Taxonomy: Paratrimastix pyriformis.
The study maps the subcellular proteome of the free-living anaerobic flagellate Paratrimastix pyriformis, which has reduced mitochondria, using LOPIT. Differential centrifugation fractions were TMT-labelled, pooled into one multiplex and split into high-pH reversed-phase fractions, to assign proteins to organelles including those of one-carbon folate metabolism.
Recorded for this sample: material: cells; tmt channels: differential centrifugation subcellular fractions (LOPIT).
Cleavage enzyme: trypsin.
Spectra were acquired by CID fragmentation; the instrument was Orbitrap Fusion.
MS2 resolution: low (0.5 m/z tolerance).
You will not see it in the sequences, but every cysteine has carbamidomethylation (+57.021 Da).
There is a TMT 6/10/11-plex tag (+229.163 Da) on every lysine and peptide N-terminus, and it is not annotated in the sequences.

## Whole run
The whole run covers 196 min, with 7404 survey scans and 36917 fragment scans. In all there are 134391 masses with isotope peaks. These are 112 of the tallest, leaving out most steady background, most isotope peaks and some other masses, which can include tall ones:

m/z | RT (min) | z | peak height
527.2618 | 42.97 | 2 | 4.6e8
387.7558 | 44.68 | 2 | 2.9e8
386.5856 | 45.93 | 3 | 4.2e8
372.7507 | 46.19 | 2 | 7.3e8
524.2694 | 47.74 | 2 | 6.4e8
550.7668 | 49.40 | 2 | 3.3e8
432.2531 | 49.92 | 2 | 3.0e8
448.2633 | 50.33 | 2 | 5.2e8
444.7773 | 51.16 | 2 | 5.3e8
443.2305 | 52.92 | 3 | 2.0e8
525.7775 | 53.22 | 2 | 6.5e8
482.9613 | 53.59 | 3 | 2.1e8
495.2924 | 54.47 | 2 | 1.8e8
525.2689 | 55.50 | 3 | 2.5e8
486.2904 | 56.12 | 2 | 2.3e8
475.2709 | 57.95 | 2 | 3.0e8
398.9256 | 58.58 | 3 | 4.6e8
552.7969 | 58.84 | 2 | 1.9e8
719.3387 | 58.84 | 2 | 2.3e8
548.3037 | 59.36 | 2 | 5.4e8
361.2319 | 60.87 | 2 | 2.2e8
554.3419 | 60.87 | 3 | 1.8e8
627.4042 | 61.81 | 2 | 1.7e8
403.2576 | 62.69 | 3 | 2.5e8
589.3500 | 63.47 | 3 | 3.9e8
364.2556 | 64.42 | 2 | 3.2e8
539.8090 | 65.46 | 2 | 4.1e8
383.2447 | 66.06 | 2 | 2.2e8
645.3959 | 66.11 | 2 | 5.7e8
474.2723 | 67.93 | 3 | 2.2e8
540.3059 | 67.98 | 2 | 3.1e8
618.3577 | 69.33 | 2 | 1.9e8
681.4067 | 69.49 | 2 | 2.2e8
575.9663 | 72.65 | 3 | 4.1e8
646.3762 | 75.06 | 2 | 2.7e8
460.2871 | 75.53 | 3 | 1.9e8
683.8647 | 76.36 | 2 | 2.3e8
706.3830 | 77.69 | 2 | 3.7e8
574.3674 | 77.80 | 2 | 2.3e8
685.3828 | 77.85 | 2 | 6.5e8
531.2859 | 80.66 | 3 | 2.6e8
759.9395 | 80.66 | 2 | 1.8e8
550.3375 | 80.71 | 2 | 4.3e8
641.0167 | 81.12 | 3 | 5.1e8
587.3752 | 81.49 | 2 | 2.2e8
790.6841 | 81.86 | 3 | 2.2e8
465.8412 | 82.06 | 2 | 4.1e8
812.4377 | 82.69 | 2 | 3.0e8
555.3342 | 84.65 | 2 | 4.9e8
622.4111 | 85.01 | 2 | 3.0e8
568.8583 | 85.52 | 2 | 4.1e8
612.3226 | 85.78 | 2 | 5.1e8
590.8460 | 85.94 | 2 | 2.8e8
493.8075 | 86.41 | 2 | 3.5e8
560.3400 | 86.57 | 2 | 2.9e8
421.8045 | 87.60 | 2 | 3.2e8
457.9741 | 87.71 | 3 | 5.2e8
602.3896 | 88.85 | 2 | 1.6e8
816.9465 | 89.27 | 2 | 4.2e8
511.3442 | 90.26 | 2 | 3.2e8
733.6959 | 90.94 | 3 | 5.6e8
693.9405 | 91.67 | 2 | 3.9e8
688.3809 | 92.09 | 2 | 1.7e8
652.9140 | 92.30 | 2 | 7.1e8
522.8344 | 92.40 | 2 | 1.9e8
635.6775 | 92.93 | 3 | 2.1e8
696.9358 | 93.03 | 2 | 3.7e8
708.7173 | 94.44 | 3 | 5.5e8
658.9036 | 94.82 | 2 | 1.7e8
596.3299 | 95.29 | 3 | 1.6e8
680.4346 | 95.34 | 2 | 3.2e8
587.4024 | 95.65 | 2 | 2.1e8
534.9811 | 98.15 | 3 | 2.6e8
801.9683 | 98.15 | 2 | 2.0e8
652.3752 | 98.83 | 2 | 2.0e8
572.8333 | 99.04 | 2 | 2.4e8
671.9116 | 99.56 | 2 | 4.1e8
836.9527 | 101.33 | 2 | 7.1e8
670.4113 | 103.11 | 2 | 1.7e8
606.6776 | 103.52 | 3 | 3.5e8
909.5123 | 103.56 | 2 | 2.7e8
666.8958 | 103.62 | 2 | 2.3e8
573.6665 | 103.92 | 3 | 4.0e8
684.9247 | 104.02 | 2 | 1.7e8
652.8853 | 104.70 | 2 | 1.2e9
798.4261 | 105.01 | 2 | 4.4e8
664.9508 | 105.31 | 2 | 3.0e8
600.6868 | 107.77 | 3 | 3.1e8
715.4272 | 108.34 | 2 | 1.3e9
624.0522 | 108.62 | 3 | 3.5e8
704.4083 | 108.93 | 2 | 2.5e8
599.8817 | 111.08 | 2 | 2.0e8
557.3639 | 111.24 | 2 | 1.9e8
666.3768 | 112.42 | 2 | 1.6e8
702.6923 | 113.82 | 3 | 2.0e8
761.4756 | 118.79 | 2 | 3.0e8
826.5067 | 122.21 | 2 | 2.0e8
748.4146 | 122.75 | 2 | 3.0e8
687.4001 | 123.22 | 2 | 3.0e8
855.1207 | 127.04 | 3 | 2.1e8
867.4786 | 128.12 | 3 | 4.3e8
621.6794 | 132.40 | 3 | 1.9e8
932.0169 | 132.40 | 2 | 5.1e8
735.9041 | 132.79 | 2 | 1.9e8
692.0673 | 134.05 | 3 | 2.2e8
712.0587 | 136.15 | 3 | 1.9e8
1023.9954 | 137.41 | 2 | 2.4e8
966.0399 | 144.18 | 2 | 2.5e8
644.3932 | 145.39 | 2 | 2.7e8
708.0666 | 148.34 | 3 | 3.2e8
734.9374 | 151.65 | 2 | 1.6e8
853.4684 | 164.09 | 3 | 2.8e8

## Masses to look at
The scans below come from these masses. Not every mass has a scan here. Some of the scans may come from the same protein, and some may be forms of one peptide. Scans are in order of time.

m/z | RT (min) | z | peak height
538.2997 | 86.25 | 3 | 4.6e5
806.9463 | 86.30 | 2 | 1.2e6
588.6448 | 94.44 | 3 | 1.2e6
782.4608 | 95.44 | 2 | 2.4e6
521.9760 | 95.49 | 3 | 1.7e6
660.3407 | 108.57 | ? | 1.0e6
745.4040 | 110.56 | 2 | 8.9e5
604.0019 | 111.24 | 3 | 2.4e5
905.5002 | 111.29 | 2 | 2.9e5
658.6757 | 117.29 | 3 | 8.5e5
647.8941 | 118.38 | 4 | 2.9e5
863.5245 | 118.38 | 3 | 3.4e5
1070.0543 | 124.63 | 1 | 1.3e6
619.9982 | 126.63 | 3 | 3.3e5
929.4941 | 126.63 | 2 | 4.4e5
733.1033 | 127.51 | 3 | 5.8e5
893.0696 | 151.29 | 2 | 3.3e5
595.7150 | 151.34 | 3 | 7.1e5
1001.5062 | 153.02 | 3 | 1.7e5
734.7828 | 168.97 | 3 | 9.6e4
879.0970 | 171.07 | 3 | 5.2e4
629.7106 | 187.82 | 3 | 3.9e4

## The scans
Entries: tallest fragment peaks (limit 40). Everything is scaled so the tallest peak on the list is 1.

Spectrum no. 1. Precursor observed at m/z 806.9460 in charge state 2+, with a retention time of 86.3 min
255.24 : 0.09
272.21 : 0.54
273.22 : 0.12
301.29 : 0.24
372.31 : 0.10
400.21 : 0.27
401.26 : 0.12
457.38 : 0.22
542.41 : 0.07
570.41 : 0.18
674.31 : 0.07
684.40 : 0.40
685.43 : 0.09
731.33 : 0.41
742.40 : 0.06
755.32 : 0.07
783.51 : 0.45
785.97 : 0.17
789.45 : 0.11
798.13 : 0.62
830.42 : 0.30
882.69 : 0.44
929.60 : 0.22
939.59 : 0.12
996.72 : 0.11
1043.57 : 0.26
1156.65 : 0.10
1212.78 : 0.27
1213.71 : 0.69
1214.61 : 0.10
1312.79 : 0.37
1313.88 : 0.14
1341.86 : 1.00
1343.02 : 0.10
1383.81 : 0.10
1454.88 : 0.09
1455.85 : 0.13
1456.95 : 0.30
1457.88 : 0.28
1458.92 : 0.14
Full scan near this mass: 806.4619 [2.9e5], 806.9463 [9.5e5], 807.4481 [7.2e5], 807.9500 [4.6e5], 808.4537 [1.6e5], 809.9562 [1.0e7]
Best hit: AVGLNVVGGSEEPR [99%]
Matched peaks:
- y2-NH3, 255.24
- y2, 272.21
- b1, 301.29
- a2, 372.31
- b2, 400.21
- y3, 401.26
- b3, 457.38
- a4, 542.41
- b4, 570.41
- y6, 674.31
- b5, 684.40
- b5 13C, 685.43
- y7, 731.33
- b6, 783.51
- precursor-H2O 2+, 798.13
- y8, 830.42
- b7, 882.69
- y9, 929.60
- b8, 939.59
- b9, 996.72
- y10, 1043.57
- y11, 1156.65
- b11, 1212.78
- y12, 1213.71
- y12 13C, 1214.61
- y13, 1312.79
- y13 13C, 1313.88
- b12, 1341.86
- b12 13C, 1343.02

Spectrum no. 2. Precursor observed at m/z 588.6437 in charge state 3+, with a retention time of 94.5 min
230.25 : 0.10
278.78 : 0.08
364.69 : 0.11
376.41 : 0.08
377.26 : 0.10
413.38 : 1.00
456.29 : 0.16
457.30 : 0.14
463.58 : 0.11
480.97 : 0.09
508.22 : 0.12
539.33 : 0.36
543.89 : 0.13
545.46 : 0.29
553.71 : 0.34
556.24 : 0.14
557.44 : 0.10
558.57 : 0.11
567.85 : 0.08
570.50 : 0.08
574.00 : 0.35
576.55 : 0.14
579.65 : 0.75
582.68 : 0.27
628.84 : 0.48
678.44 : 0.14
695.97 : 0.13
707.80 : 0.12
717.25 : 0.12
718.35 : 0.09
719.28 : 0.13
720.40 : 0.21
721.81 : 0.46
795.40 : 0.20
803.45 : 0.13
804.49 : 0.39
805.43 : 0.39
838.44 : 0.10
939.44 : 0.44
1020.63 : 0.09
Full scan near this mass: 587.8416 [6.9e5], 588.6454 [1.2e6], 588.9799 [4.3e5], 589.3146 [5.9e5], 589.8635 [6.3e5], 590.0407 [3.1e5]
Best hit: GLRPGDTCVAWFR [95%]
Matched peaks:
- b3 2+, 278.78
- b6 2+, 413.38
- y3, 508.22
- b3-NH3, 539.33
- b8 2+, 543.89
- y9 2+ or b3, 556.24
- y4, 579.65
- precursor-H2O 3+, 582.68
- b10 2+, 628.84
- y5, 678.44
- b11 2+, 721.81
- b12 2+, 795.40
- y6, 838.44
- y7, 939.44

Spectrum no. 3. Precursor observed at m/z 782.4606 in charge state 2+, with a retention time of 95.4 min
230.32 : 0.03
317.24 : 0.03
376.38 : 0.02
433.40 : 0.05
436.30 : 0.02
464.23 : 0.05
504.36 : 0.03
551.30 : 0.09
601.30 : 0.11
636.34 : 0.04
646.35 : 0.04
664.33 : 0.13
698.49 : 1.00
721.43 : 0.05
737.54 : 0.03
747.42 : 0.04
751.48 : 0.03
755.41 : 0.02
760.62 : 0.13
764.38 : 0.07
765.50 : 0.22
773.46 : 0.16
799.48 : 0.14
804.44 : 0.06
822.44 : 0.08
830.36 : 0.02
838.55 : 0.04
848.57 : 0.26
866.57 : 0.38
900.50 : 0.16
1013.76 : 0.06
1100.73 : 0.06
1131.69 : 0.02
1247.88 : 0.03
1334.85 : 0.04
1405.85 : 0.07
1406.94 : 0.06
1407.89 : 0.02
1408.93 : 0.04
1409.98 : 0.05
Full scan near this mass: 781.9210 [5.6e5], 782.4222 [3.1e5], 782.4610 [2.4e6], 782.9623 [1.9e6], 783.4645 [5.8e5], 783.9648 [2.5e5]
Best hit: SFSLTTPPAGK [99%]
Matched peaks:
- b1, 317.24
- y1, 376.38
- y2, 433.40
- a2, 436.30
- b2, 464.23
- y3, 504.36
- b3, 551.30
- y4, 601.30
- a4, 636.34
- b4-H2O, 646.35
- b4, 664.33
- y5, 698.49
- a5, 737.54
- b5-H2O, 747.42
- b5, 765.50
- precursor-H2O 2+, 773.46
- y6, 799.48
- a6, 838.55
- b6-H2O, 848.57
- b6, 866.57
- y7, 900.50
- y8, 1013.76
- y9, 1100.73
- b9, 1131.69
- y10, 1247.88

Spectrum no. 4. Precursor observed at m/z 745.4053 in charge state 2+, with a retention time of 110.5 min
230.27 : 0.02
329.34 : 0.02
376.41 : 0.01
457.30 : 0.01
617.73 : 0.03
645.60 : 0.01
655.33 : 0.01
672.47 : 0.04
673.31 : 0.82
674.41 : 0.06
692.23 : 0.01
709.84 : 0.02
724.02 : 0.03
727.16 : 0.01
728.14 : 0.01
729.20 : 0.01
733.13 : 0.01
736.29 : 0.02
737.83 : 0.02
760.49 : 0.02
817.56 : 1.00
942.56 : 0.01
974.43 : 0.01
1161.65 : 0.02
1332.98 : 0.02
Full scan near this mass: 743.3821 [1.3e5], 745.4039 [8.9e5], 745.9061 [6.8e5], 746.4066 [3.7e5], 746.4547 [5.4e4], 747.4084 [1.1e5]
Best hit: VGATDPGFPFPR [90%]
Matched peaks:
- b1, 329.34
- b5, 673.31
- b5 13C, 674.41
- y7, 817.56
- y11, 1161.65

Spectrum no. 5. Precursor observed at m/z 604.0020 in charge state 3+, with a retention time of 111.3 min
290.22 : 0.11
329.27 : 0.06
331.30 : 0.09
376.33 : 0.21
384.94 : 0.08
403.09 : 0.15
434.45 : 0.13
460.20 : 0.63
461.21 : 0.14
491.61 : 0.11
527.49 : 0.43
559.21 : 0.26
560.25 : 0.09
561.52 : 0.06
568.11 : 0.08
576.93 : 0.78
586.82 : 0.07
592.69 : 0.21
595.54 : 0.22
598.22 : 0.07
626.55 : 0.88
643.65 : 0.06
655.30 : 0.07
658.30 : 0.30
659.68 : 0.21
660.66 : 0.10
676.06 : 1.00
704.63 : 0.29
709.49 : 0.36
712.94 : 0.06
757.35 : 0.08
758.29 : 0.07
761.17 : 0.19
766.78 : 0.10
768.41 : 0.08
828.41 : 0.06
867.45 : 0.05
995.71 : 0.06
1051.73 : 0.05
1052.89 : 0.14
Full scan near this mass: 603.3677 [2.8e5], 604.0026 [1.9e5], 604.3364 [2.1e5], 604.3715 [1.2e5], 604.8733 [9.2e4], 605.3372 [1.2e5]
Best hit: TPPDQVDAVVVGLDR [99%]
Matched peaks:
- y2, 290.22
- b1, 331.30
- y3, 403.09
- b6 2+, 434.45
- y4, 460.20
- y4 13C, 461.21
- b7 2+, 491.61
- b8 2+, 527.49
- y5, 559.21
- y5 13C, 560.25
- b9 2+, 576.93
- precursor-H2O 3+, 598.22
- b10 2+, 626.55
- y12 2+, 643.65
- y6, 658.30
- b11 2+, 676.06
- b12 2+, 704.63
- y7, 757.35
- b13 2+, 761.17
- b5, 768.41
- y8, 828.41
- b6, 867.45

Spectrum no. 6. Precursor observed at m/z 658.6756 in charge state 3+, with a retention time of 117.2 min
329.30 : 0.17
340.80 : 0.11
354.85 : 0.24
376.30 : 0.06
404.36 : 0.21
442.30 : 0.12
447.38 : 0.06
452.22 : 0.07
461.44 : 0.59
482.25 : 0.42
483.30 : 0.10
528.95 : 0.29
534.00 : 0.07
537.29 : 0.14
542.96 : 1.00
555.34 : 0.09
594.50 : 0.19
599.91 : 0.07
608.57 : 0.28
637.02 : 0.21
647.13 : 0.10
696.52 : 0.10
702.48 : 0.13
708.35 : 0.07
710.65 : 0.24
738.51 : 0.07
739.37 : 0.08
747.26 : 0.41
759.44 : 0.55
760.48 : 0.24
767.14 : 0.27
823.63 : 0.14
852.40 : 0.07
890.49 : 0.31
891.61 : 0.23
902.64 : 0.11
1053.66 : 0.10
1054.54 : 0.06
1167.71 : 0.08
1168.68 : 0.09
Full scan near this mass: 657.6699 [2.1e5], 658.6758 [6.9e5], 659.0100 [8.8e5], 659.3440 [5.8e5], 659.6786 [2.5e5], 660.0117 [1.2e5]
Best hit: DHPEVNYMGFLIGPR [99%]
Matched peaks:
- y3, 329.30
- b4 2+, 354.85
- b5 2+, 404.36
- y4, 442.30
- b6 2+, 461.44
- b2, 482.25
- b2 13C, 483.30
- b7-H2O 2+, 534.00
- y5-H2O, 537.29
- b7 2+, 542.96
- y5, 555.34
- b8 2+, 608.57
- b9 2+, 637.02
- y6, 702.48
- b4, 708.35
- b10 2+, 710.65
- y13 2+, 747.26
- y7, 759.44
- y7 13C, 760.48
- b11 2+, 767.14
- b12 2+, 823.63
- b13 2+, 852.40
- y8, 890.49
- y9, 1053.66
- y9 13C, 1054.54
- y10, 1167.71

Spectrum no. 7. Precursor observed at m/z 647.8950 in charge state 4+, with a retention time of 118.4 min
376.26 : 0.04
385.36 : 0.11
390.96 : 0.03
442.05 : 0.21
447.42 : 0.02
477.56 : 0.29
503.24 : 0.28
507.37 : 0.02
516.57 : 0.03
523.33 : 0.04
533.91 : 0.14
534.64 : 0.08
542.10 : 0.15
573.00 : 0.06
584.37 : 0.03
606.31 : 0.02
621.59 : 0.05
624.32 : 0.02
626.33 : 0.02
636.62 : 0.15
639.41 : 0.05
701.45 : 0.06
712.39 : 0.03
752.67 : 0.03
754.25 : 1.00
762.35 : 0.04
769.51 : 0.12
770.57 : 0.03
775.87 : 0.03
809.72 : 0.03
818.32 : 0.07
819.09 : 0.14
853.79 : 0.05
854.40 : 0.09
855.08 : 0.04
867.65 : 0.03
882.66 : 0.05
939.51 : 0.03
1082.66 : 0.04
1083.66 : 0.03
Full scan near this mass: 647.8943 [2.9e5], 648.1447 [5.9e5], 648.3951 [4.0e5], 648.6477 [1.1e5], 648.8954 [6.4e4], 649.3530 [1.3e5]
Best hit: VALAQGLAEPETIPGKPGLIR [90%]
Matched peaks:
- b6 2+, 385.36
- b7 2+, 442.05
- b8 2+, 477.56
- y12 3+, 503.24
- y8 2+, 533.91
- b9 2+, 542.10
- b4, 584.37
- b5, 712.39
- y12 2+ or y20 3+, 754.25
- b6, 769.51
- b6 13C, 770.57
- y14 2+, 854.40
- b7, 882.66
- b9, 1082.66
- b9 13C, 1083.66

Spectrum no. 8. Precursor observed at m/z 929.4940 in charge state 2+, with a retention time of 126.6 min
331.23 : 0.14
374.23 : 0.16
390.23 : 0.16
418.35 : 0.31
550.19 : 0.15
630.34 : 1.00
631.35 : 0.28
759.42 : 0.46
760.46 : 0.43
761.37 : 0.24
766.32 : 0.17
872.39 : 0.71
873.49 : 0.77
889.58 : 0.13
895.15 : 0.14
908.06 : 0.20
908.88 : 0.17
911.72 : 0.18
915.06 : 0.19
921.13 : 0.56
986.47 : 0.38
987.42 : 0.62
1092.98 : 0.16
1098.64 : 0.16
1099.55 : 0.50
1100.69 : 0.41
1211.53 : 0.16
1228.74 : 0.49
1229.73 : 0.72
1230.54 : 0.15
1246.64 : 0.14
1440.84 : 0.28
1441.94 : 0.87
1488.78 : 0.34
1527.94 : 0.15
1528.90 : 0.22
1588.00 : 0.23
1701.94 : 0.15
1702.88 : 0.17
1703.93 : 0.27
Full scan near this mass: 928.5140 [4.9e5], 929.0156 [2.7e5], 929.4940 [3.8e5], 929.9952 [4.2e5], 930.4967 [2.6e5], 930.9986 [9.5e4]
Best hit: TSPDELPEFIEVPR [99%]
Matched peaks:
- b1, 331.23
- a2, 390.23
- b2, 418.35
- y9 2+, 550.19
- b4, 630.34
- b4 13C, 631.35
- b5, 759.42
- b6, 872.39
- y7, 889.58
- y8, 986.47
- b8, 1098.64
- y9, 1099.55
- y9 13C, 1100.69
- y10-NH3, 1211.53
- y10, 1228.74
- y12, 1440.84
- y13, 1527.94

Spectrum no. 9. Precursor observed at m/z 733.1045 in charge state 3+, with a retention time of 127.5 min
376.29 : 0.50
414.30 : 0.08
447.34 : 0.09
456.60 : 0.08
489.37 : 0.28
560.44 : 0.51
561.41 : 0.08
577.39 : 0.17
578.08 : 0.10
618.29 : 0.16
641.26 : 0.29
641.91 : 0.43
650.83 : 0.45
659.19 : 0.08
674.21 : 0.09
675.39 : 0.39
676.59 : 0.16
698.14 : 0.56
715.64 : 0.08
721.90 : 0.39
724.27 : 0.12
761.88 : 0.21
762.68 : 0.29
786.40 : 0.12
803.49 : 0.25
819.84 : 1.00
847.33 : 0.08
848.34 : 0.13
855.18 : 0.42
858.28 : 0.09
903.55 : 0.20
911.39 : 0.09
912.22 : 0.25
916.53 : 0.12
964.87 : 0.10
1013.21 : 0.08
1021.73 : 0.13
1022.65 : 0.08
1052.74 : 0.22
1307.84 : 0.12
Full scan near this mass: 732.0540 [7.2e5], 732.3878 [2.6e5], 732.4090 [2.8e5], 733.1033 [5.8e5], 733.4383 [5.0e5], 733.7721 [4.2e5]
Best hit: VRPLSELEQLQDALK [98%]
Matched peaks:
- y1, 376.29
- b6 2+, 456.60
- y2, 489.37
- y3, 560.44
- y3 13C, 561.41
- b8 2+, 577.39
- b9 2+, 641.26
- y4, 675.39
- b10 2+, 698.14
- b11 2+, 761.88
- y5-NH3, 786.40
- y5, 803.49
- b12 2+, 819.84
- b13 2+, 855.18
- b14 2+ or b6, 911.39
- y6, 916.53

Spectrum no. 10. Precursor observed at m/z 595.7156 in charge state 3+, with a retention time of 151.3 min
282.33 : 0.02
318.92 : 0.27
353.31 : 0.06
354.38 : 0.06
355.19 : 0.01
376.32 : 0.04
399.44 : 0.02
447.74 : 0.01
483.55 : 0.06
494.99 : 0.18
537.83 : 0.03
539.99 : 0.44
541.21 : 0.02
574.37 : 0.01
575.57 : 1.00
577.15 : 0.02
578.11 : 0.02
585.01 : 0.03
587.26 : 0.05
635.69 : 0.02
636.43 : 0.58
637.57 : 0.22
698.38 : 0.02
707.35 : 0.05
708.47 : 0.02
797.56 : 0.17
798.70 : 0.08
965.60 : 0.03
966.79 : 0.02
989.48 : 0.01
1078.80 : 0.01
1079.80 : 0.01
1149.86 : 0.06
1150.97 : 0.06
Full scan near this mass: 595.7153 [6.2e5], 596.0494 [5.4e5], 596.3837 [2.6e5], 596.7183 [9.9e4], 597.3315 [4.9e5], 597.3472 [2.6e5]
Best hit: LIELVPALAPYK [99%]
Matched peaks:
- y3 2+, 318.92
- y1, 376.32
- b7 2+, 483.55
- y7 2+, 494.99
- b8 2+, 539.99
- b9 2+, 575.57
- y3, 636.43
- y3 13C, 637.57
- b4, 698.38
- y4, 707.35
- y4 13C, 708.47
- b5, 797.56
- b5 13C, 798.70
- b7, 965.60
- b8, 1078.80
- b9, 1149.86
- b9 13C, 1150.97

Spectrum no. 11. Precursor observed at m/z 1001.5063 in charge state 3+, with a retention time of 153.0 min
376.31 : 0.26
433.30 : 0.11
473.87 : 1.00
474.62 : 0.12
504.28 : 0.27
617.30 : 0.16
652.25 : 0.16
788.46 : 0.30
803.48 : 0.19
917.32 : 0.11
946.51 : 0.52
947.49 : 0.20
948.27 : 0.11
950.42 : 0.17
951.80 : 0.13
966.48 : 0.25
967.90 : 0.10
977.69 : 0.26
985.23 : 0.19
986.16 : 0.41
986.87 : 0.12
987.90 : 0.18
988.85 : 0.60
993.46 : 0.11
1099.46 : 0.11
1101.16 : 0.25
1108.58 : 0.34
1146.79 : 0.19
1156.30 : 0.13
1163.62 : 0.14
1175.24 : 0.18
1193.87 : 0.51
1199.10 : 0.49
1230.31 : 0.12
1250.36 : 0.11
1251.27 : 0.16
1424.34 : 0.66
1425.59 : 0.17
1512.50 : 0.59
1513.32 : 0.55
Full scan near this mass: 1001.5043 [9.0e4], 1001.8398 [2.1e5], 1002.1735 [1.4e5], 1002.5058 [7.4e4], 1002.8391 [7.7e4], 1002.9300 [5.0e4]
Best hit: GGSIEDEDRFLMMENVFGEIAGK [99%]
Matched peaks:
- y1, 376.31
- y2, 433.30
- y3, 504.28
- y4, 617.30
- b6, 788.46
- y6, 803.48
- b7, 917.32
- y7, 950.42
- b15 2+, 977.69
- y15 2+, 986.16
- y9, 1163.62
- b19 2+, 1193.87
- y19 2+, 1230.31
- b20 2+, 1250.36

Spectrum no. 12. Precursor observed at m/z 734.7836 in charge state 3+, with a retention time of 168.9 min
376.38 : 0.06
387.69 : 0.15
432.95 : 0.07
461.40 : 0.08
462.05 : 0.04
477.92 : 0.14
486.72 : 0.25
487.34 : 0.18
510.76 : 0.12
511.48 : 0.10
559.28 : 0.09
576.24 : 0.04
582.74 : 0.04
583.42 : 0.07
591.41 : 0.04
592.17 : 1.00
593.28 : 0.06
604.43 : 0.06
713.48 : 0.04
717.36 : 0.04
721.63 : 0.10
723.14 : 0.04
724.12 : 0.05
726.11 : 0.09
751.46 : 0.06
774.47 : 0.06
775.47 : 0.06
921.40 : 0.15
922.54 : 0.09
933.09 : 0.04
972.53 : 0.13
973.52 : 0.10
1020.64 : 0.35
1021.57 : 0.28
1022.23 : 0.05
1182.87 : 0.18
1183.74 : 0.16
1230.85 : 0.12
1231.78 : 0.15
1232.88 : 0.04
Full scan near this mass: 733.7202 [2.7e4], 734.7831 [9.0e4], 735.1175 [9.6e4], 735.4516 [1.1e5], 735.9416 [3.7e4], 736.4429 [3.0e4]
Best hit: VFQFLGVPLPTPTSLK [99%]
Matched peaks:
- y1, 376.38
- y5 2+, 387.69
- b6 2+, 461.40
- y7 2+, 486.72
- b8 2+ or y3-NH3, 559.28
- y9 2+, 592.17
- b3, 604.43
- b4, 751.46
- y5, 774.47
- b6, 921.40
- b6 13C, 922.54
- y7, 972.53
- y7 13C, 973.52
- b7, 1020.64
- b7 13C, 1021.57
- y9, 1182.87
- y9 13C, 1183.74
- b9, 1230.85

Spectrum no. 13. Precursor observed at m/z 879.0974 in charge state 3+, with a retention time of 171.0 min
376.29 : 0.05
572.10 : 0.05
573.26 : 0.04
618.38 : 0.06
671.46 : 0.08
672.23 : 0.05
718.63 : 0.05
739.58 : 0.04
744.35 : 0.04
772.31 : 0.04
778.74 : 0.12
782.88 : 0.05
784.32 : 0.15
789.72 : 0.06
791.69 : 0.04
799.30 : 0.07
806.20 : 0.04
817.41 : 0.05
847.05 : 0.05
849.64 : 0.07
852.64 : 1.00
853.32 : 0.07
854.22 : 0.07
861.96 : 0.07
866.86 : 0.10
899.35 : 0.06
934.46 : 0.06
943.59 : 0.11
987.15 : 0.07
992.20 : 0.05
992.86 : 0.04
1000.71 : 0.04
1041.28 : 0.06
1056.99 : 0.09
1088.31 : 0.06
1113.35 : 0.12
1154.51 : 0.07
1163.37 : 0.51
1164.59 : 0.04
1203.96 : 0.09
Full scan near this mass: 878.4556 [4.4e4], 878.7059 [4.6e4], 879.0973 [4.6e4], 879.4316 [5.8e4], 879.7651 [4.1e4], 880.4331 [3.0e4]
Best hit: unknown

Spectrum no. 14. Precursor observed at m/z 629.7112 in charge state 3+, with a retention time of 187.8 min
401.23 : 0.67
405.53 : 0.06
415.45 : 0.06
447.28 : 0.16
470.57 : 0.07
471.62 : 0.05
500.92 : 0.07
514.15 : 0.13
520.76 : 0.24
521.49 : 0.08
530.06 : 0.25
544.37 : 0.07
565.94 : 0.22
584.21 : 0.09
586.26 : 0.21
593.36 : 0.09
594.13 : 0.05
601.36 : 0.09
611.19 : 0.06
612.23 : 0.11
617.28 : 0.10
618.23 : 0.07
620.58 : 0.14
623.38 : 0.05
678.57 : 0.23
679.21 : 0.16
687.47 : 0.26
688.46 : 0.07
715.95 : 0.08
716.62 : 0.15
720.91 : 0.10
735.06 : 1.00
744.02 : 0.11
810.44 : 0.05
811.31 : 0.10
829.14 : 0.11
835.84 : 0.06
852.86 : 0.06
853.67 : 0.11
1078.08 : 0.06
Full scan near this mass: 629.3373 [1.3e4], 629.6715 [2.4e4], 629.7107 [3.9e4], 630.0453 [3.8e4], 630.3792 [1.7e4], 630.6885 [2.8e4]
Best hit: AAIVLLTFLDSLPER [95%]
Matched peaks:
- y3, 401.23
- y7 2+, 415.45
- b7-H2O 2+, 447.28
- y4, 514.15
- b8-H2O 2+, 520.76
- b8 2+ or y9-H2O 2+, 530.06
- b4 or y5-NH3, 584.21
- b9 2+, 586.26
- y5, 601.36
- b11-H2O 2+, 678.57
- b11 2+, 687.47
- b12-H2O 2+, 735.06
- b12 2+, 744.02
- b6, 810.44
- y7-H2O, 811.31
- y7, 829.14

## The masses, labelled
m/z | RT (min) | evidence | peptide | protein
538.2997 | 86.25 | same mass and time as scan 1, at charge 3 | AVGLNVVGGSEEPR | 2-phosphoglycolate phosphatase (A0ABQ8U981)
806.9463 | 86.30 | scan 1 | AVGLNVVGGSEEPR | 2-phosphoglycolate phosphatase (A0ABQ8U981)
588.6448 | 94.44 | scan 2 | GLRPGDTCVAWFR | Membrane protein YdfJ (A0ABQ8UNB8)
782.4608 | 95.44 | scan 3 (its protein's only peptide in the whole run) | SFSLTTPPAGK | Uncharacterized protein (A0ABQ8UR65) (rests on one peptide)
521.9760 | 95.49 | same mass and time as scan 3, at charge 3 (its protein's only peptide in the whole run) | SFSLTTPPAGK | Uncharacterized protein (A0ABQ8UR65) (rests on one peptide)
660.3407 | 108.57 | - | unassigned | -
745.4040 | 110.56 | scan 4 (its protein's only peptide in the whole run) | VGATDPGFPFPR | TmcB/TmcC TPR repeats domain-containing protein (A0ABQ8UZF1) (rests on one peptide)
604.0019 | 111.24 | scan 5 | TPPDQVDAVVVGLDR | 2-phosphoglycolate phosphatase (A0ABQ8U981)
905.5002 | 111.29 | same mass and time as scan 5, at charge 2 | TPPDQVDAVVVGLDR | 2-phosphoglycolate phosphatase (A0ABQ8U981)
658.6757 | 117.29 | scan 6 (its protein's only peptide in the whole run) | DHPEVNYMGFLIGPR | Branchpoint-bridging protein (A0ABQ8UJA9) (rests on one peptide)
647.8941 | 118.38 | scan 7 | VALAQGLAEPETIPGKPGLIR | Membrane protein YdfJ (A0ABQ8UNB8)
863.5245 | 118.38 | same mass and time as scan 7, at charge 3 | VALAQGLAEPETIPGKPGLIR | Membrane protein YdfJ (A0ABQ8UNB8)
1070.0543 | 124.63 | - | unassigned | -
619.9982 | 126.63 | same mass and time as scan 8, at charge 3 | TSPDELPEFIEVPR | Uncharacterized protein (A0ABQ8USD1)
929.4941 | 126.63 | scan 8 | TSPDELPEFIEVPR | Uncharacterized protein (A0ABQ8USD1)
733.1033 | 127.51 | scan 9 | VRPLSELEQLQDALK | Uncharacterized protein (A0ABQ8USD1)
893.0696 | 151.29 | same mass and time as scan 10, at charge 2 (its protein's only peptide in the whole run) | LIELVPALAPYK | Uncharacterized protein (A0ABQ8UR15) (rests on one peptide)
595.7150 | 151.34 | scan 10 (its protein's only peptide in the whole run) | LIELVPALAPYK | Uncharacterized protein (A0ABQ8UR15) (rests on one peptide)
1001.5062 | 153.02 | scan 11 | GGSIEDEDRFLMMENVFGEIAGK | Nucleolar protein 9 (A0ABQ8URE1)
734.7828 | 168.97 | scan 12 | VFQFLGVPLPTPTSLK | Uncharacterized protein (A0ABQ8USD1)
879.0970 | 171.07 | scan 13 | unassigned | -
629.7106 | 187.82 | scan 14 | AAIVLLTFLDSLPER | Membrane protein YdfJ (A0ABQ8UNB8)

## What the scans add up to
- Scans 1 and 5: 2 peptides of 2-phosphoglycolate phosphatase (PAPYR_10163, A0ABQ8U981). These scans cover residues 127-140 and 148-162 of its 310 residues.
- Scans 2, 7 and 14: 3 peptides of Membrane protein YdfJ (PAPYR_6054, A0ABQ8UNB8). These scans cover residues 897-911, 977-997 and 1349-1361 of its 1465 residues.
- Scans 8, 9 and 12: 3 peptides of Uncharacterized protein (PAPYR_1191, A0ABQ8USD1). These scans cover residues 350-363, 671-685 and 749-764 of its 1411 residues.